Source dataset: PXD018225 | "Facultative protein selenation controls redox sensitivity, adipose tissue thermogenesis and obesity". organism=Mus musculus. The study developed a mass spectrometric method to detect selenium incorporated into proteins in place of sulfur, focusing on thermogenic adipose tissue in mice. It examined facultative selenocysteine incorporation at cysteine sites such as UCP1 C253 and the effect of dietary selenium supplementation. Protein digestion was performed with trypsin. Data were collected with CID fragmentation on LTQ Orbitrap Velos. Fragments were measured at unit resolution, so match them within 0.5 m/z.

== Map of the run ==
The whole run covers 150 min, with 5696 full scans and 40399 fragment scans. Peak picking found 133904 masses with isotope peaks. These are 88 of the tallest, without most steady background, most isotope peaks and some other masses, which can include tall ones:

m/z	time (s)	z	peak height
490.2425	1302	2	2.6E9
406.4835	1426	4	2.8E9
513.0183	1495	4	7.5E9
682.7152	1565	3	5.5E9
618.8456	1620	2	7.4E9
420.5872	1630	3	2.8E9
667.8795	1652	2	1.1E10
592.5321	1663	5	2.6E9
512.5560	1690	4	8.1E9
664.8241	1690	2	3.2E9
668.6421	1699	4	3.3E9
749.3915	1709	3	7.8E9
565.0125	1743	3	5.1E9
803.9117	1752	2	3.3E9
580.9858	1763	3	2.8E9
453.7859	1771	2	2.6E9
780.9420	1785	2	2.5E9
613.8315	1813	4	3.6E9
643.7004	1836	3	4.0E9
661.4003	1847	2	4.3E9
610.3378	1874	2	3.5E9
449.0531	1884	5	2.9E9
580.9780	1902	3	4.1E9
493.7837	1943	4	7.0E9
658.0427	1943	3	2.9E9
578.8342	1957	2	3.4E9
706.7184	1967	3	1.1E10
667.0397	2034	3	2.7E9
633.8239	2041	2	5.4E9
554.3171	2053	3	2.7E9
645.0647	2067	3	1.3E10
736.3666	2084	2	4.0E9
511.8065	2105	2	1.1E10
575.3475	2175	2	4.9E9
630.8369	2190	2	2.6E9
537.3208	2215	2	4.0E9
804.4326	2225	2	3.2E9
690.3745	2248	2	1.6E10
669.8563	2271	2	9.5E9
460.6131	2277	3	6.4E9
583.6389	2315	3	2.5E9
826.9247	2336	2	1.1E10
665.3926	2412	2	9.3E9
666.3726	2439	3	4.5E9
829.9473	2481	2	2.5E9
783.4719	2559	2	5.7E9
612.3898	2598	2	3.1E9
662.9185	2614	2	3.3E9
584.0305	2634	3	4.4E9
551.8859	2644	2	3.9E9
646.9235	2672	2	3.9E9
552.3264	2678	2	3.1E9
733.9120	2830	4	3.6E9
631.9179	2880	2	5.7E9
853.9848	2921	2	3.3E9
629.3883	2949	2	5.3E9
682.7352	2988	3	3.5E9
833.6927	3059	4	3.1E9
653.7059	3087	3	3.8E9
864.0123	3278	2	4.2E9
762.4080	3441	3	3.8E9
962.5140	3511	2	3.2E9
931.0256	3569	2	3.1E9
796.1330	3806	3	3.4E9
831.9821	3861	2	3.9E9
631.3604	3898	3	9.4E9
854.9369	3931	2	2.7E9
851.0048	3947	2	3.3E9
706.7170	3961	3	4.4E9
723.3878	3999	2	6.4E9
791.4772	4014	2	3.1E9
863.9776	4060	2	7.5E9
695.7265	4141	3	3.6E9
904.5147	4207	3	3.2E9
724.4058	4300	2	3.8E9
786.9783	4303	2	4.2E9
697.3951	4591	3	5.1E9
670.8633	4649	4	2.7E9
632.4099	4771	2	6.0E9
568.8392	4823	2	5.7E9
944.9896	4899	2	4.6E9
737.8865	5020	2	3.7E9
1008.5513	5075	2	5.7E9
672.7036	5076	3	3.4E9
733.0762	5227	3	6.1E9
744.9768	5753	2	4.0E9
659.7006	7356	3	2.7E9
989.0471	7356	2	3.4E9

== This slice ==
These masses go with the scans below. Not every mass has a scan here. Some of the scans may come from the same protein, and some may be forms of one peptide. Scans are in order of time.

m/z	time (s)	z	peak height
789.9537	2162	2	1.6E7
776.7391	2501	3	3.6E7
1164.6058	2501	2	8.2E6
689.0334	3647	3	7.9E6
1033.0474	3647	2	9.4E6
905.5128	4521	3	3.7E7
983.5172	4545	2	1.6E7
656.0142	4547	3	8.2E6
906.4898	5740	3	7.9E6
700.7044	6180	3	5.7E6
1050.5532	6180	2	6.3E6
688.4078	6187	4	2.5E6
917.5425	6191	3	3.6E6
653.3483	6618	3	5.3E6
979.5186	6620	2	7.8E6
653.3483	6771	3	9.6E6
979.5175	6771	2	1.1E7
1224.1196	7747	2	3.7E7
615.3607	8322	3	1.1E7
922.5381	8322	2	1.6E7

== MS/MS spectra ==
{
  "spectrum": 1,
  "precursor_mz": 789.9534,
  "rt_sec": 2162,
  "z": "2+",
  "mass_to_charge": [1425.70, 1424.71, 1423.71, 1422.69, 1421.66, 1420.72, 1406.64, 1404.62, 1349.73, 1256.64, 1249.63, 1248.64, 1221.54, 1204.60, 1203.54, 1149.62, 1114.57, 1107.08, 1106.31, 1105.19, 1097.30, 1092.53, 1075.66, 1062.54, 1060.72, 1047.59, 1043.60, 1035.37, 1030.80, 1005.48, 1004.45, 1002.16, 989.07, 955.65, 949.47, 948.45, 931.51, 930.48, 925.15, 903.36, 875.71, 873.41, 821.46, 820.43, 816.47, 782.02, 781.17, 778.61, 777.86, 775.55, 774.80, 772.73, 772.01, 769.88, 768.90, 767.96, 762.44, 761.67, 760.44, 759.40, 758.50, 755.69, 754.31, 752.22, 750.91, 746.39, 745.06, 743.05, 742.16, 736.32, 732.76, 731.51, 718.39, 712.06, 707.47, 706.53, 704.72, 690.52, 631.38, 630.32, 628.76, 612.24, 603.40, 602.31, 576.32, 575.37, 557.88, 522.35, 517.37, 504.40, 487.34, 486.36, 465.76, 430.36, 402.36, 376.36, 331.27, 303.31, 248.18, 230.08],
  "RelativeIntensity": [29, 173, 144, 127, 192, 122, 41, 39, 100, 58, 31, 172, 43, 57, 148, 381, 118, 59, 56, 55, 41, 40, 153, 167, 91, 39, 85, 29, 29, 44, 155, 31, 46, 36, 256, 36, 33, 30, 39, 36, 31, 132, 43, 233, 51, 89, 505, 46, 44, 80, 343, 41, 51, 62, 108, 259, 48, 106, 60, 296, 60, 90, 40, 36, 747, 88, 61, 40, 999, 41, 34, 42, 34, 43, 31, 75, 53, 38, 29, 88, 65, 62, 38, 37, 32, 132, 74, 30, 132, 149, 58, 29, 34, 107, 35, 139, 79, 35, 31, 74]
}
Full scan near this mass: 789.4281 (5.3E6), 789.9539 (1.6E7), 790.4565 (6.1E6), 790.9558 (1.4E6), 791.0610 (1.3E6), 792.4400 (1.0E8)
Assignments:
331.27: b1
376.36: y1
402.36: a2
430.36: b2
486.36: y2-18
487.34: y2-17
504.40: y2
517.37: b3
575.37: y3
576.32: y3 13C
602.31: a4
630.32: b4
631.38: b4 13C
706.53: y4
707.47: y4 13C
759.40: b5
760.44: b5 13C
781.17: prec-18(2+)
820.43: y5
821.46: y5 13C
873.41: b6
931.51: y6-18
949.47: y6
1004.45: b7
1005.48: b7 13C
1047.59: a8
1062.54: y7
1075.66: b8
1149.62: y8
1203.54: b9
1204.60: b9 13C
1248.64: y9
1249.63: y9 13C
Possible sequences:
1) [TMT6plex]-TVSLENMAQK[TMT6plex] | 99%

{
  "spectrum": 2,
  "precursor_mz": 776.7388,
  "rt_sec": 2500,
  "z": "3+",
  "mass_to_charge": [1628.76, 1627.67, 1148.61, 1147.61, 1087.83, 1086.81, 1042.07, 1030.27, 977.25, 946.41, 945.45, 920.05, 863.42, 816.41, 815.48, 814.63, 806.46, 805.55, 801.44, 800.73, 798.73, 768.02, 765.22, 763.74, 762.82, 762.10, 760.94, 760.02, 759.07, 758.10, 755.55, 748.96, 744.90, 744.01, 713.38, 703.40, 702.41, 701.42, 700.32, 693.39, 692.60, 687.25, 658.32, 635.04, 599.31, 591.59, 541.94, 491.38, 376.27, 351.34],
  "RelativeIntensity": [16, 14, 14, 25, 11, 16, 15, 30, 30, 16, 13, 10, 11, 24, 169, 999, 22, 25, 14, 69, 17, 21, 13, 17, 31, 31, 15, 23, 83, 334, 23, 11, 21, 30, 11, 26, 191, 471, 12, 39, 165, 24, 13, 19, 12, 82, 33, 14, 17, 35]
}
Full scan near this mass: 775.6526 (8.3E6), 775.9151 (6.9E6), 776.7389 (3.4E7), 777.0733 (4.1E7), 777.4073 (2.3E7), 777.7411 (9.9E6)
Assignments:
351.34: y4(2+)
541.94: b8(2+)
591.59: b9(2+)
692.60: b11(2+)
701.42: y4
702.41: y4 13C
758.10: b12(2+)
805.55: b13-18(2+)
814.63: y5 or b13(2+)
1147.61: y8
1148.61: y8 13C
Possible sequences:
1) [TMT6plex]-EHGGETQNVSDMIPLDK[TMT6plex] | 99%

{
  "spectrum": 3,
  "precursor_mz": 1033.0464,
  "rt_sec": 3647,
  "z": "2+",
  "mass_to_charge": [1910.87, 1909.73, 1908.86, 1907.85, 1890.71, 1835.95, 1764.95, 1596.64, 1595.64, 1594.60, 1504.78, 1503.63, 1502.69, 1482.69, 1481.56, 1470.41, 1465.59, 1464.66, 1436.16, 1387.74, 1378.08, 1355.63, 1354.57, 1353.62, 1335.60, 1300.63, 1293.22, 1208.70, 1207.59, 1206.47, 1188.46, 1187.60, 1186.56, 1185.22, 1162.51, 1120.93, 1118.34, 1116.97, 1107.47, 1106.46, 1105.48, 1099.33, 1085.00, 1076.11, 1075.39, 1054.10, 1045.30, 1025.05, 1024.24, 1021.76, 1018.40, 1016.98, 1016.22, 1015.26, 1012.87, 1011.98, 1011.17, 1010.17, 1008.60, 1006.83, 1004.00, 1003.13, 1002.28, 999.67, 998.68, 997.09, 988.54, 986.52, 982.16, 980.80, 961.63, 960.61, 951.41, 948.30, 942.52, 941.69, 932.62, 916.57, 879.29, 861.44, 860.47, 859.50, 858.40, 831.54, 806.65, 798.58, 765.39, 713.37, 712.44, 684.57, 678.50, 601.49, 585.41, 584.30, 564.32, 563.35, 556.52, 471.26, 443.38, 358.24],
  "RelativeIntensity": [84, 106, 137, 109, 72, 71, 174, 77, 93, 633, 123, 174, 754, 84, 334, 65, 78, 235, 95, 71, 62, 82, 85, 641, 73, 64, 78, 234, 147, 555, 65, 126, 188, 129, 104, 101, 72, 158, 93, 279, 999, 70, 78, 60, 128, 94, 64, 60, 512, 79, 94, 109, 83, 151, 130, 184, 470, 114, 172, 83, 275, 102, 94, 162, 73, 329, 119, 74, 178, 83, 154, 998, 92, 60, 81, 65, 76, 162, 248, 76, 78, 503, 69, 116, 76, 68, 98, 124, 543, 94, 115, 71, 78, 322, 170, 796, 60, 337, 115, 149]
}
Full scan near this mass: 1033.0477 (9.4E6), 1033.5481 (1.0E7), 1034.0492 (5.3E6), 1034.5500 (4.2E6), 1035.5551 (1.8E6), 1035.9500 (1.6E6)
Assignments:
358.24: b2
443.38: a3
471.26: b3
563.35: y5
564.32: y5 13C
584.30: b4
585.41: b4 13C
712.44: b5
713.37: b5 13C
765.39: y7
831.54: a6
859.50: b6
860.47: b6 13C
879.29: y8
932.62: a7
942.52: b7-18
960.61: b7
961.63: b7 13C
1024.24: prec-18(2+)
1105.48: y10
1106.46: y10 13C
1186.56: b9
1187.60: b9 13C
1206.47: y11
1207.59: y11 13C
1300.63: b10
1335.60: y12-18
1353.62: y12
1354.57: y12 13C
1387.74: b11
1464.66: y13-17
1465.59: y13-17 13C
1481.56: y13
1482.69: y13 13C
1502.69: b12
1503.63: b12 13C
1594.60: y14
1595.64: y14 13C
1764.95: y16
Possible sequences:
1) [TMT6plex]-AGILQFTPENSDSTLSR | 99%

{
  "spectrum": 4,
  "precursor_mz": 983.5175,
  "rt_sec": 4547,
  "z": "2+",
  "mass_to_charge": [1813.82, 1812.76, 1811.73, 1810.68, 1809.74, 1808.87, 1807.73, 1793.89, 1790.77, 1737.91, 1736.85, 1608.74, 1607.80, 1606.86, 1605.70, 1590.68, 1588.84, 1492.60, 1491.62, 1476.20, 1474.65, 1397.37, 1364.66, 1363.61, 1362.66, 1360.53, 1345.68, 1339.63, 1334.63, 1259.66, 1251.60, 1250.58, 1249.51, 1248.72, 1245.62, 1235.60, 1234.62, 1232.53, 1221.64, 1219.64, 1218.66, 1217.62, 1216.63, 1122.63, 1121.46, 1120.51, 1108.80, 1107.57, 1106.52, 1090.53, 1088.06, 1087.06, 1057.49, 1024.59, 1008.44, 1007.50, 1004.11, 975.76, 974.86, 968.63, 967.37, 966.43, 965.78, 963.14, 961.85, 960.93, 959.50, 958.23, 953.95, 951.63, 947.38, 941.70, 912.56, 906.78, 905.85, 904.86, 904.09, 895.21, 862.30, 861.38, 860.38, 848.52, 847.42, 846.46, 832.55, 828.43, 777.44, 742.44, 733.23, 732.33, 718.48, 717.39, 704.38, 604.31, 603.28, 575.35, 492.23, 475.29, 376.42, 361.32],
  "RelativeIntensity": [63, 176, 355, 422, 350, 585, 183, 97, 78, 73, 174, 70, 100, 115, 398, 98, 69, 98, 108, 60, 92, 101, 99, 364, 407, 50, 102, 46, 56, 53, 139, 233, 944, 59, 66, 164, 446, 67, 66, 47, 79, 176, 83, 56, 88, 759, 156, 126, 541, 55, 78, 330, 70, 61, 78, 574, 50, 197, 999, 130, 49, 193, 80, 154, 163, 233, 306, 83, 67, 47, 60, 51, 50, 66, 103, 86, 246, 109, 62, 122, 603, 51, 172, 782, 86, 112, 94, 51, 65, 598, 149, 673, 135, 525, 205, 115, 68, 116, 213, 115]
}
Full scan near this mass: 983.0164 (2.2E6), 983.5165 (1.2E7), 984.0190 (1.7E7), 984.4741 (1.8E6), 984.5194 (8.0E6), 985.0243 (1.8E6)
Assignments:
361.32: b1
376.42: y1
475.29: b2
575.35: a3
603.28: b3
604.31: y2
704.38: a4
717.39: y3
718.48: y3 13C
732.33: b4
733.23: b4 13C
828.43: y4-18
846.46: y4
847.42: y4 13C
860.38: b5
861.38: b5 13C
959.50: y5
974.86: prec-18(2+)
1007.50: b6
1008.44: b6 13C
1106.52: y6
1107.57: y6 13C
1120.51: b7
1121.46: b7 13C
1216.63: y7-18
1217.62: y7-17
1218.66: y7-17 13C
1221.64: a8
1232.53: b8-17
1234.62: y7
1235.60: y7 13C
1249.51: b8
1250.58: b8 13C
1334.63: a9
1345.68: b9-17 or y8-18
1362.66: b9
1474.65: y9-17
1491.62: y9
1492.60: y9 13C
1588.84: y10-17
1590.68: b10
1605.70: y10
1606.86: y10 13C
Possible sequences:
1) [TMT6plex]-MNQEQFIELC[Nethylmaleimide]K[TMT6plex] | 99%

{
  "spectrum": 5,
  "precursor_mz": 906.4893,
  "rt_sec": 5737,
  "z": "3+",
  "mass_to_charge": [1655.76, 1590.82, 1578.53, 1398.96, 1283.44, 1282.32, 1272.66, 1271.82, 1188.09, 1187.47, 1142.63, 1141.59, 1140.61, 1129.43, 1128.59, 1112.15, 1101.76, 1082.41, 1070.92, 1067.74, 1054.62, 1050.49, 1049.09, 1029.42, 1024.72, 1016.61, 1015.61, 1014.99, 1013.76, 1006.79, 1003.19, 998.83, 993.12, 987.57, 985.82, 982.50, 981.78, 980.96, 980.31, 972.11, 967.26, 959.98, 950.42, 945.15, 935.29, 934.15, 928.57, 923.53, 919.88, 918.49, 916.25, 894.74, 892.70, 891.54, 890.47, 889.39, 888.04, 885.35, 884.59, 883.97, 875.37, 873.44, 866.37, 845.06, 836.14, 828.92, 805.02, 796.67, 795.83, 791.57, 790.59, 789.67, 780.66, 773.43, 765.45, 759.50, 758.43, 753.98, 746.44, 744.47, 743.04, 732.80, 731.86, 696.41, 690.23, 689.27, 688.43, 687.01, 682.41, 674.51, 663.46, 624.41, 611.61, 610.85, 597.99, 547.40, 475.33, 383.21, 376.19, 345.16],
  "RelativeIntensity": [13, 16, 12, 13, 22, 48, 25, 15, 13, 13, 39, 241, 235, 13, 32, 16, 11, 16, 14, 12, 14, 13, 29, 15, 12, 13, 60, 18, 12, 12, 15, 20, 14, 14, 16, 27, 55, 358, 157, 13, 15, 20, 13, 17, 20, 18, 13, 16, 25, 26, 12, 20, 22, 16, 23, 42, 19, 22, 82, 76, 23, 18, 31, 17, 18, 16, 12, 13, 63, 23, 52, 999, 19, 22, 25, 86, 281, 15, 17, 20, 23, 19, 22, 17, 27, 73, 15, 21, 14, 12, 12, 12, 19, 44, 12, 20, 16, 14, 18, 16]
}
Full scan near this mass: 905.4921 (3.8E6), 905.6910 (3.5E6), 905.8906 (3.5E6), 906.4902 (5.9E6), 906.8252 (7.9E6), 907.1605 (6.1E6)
Assignments:
610.85: b8(2+)
689.27: b4
690.23: b4 13C
731.86: b10(2+)
758.43: y5
759.50: y5 13C
789.67: b11(2+)
866.37: b13(2+)
884.59: y14(2+)
980.96: b15(2+)
1140.61: y9
Possible sequences:
1) [TMT6plex]-DTQDFIRDLEDPGIDPSVVK[TMT6plex] | 99%

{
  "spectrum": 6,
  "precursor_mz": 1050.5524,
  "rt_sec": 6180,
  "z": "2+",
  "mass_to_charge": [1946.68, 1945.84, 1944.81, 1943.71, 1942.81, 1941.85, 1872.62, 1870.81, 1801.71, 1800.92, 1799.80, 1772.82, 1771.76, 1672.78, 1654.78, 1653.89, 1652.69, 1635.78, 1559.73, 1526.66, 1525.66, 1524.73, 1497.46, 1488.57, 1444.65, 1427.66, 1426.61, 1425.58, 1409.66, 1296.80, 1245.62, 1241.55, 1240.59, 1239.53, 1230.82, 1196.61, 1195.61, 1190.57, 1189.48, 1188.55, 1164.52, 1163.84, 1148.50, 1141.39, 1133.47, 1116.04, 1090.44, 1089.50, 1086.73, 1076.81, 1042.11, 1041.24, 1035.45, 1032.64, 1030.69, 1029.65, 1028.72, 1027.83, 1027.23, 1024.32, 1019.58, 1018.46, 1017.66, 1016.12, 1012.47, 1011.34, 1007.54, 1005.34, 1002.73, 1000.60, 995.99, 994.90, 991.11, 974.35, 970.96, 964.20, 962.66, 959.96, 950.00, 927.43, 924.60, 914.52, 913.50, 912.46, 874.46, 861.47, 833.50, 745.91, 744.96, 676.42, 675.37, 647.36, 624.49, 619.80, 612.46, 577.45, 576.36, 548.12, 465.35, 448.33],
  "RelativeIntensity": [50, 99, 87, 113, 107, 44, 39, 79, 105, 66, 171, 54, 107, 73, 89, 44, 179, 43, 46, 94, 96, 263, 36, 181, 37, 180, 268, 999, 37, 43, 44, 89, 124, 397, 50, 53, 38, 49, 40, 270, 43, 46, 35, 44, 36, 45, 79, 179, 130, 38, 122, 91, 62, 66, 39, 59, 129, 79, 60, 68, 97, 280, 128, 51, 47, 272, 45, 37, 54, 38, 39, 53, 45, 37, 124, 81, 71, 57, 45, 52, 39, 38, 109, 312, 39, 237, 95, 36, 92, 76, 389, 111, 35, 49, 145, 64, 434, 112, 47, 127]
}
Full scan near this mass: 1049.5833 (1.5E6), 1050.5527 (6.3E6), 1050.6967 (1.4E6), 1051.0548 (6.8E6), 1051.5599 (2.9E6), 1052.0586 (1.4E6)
Assignments:
448.33: b2
576.36: b3
577.45: b3 13C
612.46: y6
647.36: a4
675.37: b4
676.42: b4 13C
833.50: a5
861.47: b5
912.46: y9
913.50: y9 13C
1089.50: b6
1090.44: b6 13C
1188.55: b7
1189.48: b7 13C
1239.53: y11
1240.59: y11 13C
1245.62: b8
1425.58: y12
1426.61: y12 13C
1488.57: b10
1524.73: y13
1525.66: y13 13C
1559.73: b11
1635.78: y14-17
1652.69: y14
1654.78: b12-18
1672.78: b12
1771.76: b13
1772.82: b13 13C
1799.80: y15
Possible sequences:
1) [TMT6plex]-AFQVWC[Nethylmaleimide]VGNEALVGPR | 99%

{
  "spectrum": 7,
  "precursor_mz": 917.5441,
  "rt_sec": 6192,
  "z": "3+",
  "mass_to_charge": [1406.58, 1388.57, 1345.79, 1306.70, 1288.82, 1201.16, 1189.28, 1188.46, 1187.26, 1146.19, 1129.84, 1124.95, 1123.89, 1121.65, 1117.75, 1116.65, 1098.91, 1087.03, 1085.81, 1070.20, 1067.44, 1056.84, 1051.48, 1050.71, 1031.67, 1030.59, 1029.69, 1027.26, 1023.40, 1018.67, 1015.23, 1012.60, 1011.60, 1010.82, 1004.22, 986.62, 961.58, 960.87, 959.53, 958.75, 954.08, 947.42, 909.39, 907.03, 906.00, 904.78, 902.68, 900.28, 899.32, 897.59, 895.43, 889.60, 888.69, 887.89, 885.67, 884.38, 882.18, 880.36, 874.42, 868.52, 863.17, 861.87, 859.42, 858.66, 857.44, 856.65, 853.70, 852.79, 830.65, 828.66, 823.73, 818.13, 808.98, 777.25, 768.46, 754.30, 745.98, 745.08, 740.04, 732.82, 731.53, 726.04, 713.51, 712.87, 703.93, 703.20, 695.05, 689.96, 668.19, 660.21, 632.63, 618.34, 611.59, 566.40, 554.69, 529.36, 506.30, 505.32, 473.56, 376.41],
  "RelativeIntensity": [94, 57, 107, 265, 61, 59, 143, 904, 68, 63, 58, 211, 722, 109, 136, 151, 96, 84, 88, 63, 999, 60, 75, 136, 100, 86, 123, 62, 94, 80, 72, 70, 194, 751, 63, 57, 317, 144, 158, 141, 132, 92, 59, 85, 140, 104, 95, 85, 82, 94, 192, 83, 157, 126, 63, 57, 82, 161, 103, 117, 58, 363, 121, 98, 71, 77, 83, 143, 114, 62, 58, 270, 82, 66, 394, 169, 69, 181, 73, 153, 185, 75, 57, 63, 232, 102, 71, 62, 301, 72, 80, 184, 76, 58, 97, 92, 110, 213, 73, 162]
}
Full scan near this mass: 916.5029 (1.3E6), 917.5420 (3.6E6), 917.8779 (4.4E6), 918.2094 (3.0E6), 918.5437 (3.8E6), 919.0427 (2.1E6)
Assignments:
376.41: y1
505.32: y2
611.59: b9(2+)
618.34: y3
668.19: b10(2+)
713.51: y4-18
731.53: y4
745.08: b12-18(2+)
818.13: b13(2+)
830.65: y5
861.87: b14(2+)
958.75: y6
1010.82: b17(2+)
1029.69: y7
1030.59: y7 13C
1067.44: b18(2+)
1116.65: y8
1117.75: y8 13C
1123.89: b19(2+)
1188.46: b20(2+)
1345.79: y10
Possible sequences:
1) [TMT6plex]-IMAQHQAVLLATQSAQVLLEK[TMT6plex] | 99%

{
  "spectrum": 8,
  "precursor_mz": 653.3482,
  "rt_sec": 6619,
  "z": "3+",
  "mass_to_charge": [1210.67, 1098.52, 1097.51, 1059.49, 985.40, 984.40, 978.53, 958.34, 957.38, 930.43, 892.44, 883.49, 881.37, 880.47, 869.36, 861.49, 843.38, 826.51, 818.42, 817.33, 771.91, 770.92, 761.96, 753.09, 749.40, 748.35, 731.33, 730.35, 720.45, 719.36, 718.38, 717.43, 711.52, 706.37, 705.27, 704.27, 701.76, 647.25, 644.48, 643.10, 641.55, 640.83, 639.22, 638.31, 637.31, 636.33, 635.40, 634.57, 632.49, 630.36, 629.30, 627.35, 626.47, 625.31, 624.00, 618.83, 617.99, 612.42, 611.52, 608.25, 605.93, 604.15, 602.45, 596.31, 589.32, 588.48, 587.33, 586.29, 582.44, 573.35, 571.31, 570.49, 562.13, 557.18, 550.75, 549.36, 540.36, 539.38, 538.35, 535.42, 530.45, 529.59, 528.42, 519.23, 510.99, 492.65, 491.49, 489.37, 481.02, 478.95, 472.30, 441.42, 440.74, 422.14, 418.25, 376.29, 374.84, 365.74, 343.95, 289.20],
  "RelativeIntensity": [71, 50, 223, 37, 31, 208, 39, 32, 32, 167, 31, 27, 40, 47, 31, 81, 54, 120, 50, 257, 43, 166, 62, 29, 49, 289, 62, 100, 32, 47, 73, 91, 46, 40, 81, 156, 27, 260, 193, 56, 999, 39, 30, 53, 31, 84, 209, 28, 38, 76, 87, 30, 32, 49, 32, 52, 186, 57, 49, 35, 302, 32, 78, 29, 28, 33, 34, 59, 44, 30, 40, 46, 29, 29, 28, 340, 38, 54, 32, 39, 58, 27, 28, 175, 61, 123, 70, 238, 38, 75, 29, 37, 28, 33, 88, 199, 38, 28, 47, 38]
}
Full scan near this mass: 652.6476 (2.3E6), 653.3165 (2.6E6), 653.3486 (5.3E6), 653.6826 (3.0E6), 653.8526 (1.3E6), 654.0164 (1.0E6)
Assignments:
289.20: y2
418.25: y3
519.23: y4
528.42: b3
549.36: b7(2+)
605.93: b8(2+)
629.30: y5-18
641.55: b4
647.25: y5
730.35: y6-18
748.35: y6
749.40: y6 13C
770.92: b11(2+)
826.51: b12-18(2+)
861.49: y7
869.36: b5
984.40: b6
985.40: b6 13C
1097.51: b7
1098.52: b7 13C
1210.67: b8
Possible sequences:
1) [TMT6plex]-LQGLC[Nethylmaleimide]DLLTQTENR | 99%

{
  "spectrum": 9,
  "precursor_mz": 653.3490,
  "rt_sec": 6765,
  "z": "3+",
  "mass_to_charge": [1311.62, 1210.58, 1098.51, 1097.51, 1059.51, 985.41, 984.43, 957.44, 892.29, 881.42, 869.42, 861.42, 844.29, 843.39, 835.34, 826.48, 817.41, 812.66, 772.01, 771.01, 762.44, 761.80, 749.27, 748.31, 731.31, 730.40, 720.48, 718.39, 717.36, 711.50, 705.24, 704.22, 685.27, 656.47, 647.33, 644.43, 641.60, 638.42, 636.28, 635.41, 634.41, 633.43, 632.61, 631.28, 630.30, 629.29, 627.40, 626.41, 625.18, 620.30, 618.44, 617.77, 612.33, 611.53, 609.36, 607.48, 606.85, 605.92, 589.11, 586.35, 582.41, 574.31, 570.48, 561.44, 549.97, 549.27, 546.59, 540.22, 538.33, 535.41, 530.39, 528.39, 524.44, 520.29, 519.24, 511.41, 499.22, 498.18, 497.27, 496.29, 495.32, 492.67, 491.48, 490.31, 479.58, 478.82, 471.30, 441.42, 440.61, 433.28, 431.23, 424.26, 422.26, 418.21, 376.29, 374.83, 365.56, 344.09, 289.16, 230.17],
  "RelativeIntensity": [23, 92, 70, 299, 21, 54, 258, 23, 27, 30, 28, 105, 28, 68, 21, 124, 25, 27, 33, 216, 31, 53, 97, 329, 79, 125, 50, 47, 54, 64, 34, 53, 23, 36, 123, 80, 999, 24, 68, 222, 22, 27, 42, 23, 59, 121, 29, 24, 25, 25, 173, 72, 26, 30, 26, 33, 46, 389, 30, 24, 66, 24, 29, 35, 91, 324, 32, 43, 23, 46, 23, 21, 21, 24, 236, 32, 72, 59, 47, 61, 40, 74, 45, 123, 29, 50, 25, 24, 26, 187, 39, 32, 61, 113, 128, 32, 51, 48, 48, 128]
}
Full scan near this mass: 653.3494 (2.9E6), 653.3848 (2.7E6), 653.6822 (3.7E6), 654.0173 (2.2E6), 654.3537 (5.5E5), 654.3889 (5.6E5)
The same precursor as scan 8, but 2 min later. Shared peaks include that scan's b8(2+), b11(2+), y2, y3, y4, y5, y6 and y7.
Assignments:
289.16: y2
418.21: y3
431.23: y7(2+)
471.30: b2
519.24: y4
520.29: y4 13C
528.39: b3
549.27: b7(2+)
605.92: b8(2+)
629.29: y5-18
647.33: y5
730.40: y6-18
748.31: y6
749.27: y6 13C
771.01: b11(2+)
826.48: b12-18(2+)
861.42: y7
869.42: b5
984.43: b6
985.41: b6 13C
1097.51: b7
1098.51: b7 13C
1210.58: b8
1311.62: b9
Possible sequences:
1) [TMT6plex]-LQGLC[Nethylmaleimide]DLLTQTENR | 99%

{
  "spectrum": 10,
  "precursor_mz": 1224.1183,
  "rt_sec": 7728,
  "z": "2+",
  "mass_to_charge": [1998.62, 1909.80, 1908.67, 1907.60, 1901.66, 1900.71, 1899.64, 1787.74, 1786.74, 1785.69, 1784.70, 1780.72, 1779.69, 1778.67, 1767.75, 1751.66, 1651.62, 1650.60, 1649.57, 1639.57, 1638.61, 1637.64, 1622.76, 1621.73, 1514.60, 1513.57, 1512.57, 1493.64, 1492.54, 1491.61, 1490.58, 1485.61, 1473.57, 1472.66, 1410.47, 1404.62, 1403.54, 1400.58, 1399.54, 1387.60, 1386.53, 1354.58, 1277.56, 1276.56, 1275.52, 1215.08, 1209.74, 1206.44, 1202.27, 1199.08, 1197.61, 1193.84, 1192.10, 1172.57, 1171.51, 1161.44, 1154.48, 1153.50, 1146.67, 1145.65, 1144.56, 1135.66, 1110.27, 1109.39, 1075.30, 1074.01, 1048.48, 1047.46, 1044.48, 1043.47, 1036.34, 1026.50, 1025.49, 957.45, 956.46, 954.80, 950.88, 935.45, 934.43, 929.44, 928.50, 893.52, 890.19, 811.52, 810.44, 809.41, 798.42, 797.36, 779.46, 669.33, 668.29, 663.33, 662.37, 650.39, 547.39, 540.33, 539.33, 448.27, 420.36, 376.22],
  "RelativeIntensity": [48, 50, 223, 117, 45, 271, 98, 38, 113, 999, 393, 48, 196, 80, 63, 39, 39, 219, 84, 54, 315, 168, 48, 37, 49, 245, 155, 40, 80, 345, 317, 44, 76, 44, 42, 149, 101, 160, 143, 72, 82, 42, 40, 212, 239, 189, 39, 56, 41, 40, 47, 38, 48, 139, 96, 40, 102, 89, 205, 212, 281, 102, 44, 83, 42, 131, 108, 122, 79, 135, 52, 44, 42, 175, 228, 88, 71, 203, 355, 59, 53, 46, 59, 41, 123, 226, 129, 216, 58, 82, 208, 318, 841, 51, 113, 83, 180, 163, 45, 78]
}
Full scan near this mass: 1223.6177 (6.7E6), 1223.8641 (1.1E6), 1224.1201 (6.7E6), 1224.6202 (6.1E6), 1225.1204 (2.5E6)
Assignments:
376.22: y1
420.36: a2
448.27: b2
539.33: y2
540.33: y2 13C
547.39: b3
650.39: y3-18
662.37: b4
663.33: b4 13C
668.29: y3
669.33: y3 13C
779.46: y4-18
797.36: y4
798.42: y4 13C
809.41: b5
810.44: b5 13C
928.50: a6
934.43: y5
935.45: y5 13C
956.46: b6
957.45: b6 13C
1025.49: b7-18
1026.50: b7-17
1043.47: b7
1044.48: b7 13C
1047.46: y6
1153.50: b8-18
1154.48: b8-17
1171.51: b8
1275.52: y7
1276.56: y7 13C
1386.53: y8-17
1387.60: y8-17 13C
1399.54: b9
1403.54: y8
1472.66: y9-18
1473.57: y9-17
1490.58: y9
1491.61: y9 13C
1512.57: b10
1621.73: a11
1637.64: y10
1767.75: y11-17
1778.67: b12
1784.70: y11
Possible sequences:
1) [TMT6plex]-AFVDFFSQC[Nethylmaleimide]LHEEYK[TMT6plex] isolated at M+1 | 90%
2) [TMT6plex]-AFVDFFSQ[Deamidated]C[Nethylmaleimide]LHEEYK[TMT6plex] | 5%
The extra dalton could be deamidation or an isotope peak.

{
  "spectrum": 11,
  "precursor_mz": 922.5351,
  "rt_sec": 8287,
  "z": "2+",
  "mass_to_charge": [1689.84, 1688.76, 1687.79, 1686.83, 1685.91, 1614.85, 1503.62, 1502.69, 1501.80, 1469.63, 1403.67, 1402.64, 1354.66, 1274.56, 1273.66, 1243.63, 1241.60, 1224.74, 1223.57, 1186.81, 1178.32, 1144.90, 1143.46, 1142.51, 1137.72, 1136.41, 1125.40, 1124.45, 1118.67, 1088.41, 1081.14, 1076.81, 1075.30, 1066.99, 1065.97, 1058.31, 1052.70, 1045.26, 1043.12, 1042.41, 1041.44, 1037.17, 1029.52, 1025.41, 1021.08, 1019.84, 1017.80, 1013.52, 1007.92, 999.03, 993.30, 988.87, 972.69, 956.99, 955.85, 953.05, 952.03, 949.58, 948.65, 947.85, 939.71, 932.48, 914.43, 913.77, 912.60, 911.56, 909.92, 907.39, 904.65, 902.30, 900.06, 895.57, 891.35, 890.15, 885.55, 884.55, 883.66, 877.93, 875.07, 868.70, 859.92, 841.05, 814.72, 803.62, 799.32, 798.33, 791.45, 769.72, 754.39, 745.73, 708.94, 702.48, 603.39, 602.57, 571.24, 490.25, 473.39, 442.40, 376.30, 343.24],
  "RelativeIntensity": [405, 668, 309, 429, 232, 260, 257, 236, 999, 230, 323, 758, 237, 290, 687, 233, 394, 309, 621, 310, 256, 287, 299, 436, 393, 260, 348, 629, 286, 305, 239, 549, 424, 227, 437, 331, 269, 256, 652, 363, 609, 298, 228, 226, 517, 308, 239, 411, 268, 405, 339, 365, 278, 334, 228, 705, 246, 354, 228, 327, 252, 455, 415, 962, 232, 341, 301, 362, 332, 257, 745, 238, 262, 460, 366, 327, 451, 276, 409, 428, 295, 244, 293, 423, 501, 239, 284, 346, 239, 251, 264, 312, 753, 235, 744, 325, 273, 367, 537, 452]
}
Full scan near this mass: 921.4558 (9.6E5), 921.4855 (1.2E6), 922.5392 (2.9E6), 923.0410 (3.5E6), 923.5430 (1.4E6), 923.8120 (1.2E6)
Assignments:
343.24: b1
376.30: y1
490.25: y2
571.24: b3
603.39: y3
702.48: y4
799.32: b4
803.62: y5
913.77: prec-18(2+)
932.48: y6
1041.44: b6
1042.41: b6 13C
1142.51: b7
1143.46: b7 13C
1223.57: b8-18
1224.74: b8-18 13C
1241.60: b8
1273.66: y8
1274.56: y8 13C
1354.66: b9
1402.64: y9
1403.67: y9 13C
1501.80: y10
1502.69: y10 13C
Possible sequences:
1) [TMT6plex]-LVEC[Nethylmaleimide]LETVLNK[TMT6plex] | 99%

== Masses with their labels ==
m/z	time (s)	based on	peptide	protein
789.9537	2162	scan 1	[TMT6plex]-TVSLENMAQK[TMT6plex]	Dst
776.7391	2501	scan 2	[TMT6plex]-EHGGETQNVSDMIPLDK[TMT6plex]	Dst
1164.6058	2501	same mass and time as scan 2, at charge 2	[TMT6plex]-EHGGETQNVSDMIPLDK[TMT6plex]	Dst
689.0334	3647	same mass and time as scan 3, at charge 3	[TMT6plex]-AGILQFTPENSDSTLSR	Dst
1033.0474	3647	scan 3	[TMT6plex]-AGILQFTPENSDSTLSR	Dst
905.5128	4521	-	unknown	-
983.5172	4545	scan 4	[TMT6plex]-MNQEQFIELC[Nethylmaleimide]K[TMT6plex]	Tbc1d9b
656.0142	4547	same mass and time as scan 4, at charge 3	[TMT6plex]-MNQEQFIELC[Nethylmaleimide]K[TMT6plex]	Tbc1d9b
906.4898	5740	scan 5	[TMT6plex]-DTQDFIRDLEDPGIDPSVVK[TMT6plex]	Dst
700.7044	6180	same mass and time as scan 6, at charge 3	[TMT6plex]-AFQVWC[Nethylmaleimide]VGNEALVGPR	Hsd17b12
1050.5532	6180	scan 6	[TMT6plex]-AFQVWC[Nethylmaleimide]VGNEALVGPR	Hsd17b12
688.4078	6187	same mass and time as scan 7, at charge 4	[TMT6plex]-IMAQHQAVLLATQSAQVLLEK[TMT6plex]	Dst
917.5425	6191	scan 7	[TMT6plex]-IMAQHQAVLLATQSAQVLLEK[TMT6plex]	Dst
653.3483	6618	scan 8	[TMT6plex]-LQGLC[Nethylmaleimide]DLLTQTENR	Dst
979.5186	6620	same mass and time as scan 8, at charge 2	[TMT6plex]-LQGLC[Nethylmaleimide]DLLTQTENR	Dst
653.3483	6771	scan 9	[TMT6plex]-LQGLC[Nethylmaleimide]DLLTQTENR	Dst
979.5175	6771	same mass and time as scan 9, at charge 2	[TMT6plex]-LQGLC[Nethylmaleimide]DLLTQTENR	Dst
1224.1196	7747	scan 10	[TMT6plex]-AFVDFFSQC[Nethylmaleimide]LHEEYK[TMT6plex] isolated at M+1	Hsd17b12
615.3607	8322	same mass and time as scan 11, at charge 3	[TMT6plex]-LVEC[Nethylmaleimide]LETVLNK[TMT6plex]	Ap2a1
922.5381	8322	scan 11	[TMT6plex]-LVEC[Nethylmaleimide]LETVLNK[TMT6plex]	Ap2a1

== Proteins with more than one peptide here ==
- Scans 1, 2, 3, 5, 7, 8 and 9: 6 peptides of Dystonin (Dst, Q91ZU6). These scans cover residues 2610-2626, 2989-3005, 3575-3588, 3786-3806, 4985-4994 and 5998-6017 of its 7393 residues.
- Scans 6 and 10: 2 peptides of Very-long-chain 3-oxoacyl-CoA reductase (Hsd17b12, O70503). These scans cover residues 33-48 and 207-221 of its 312 residues.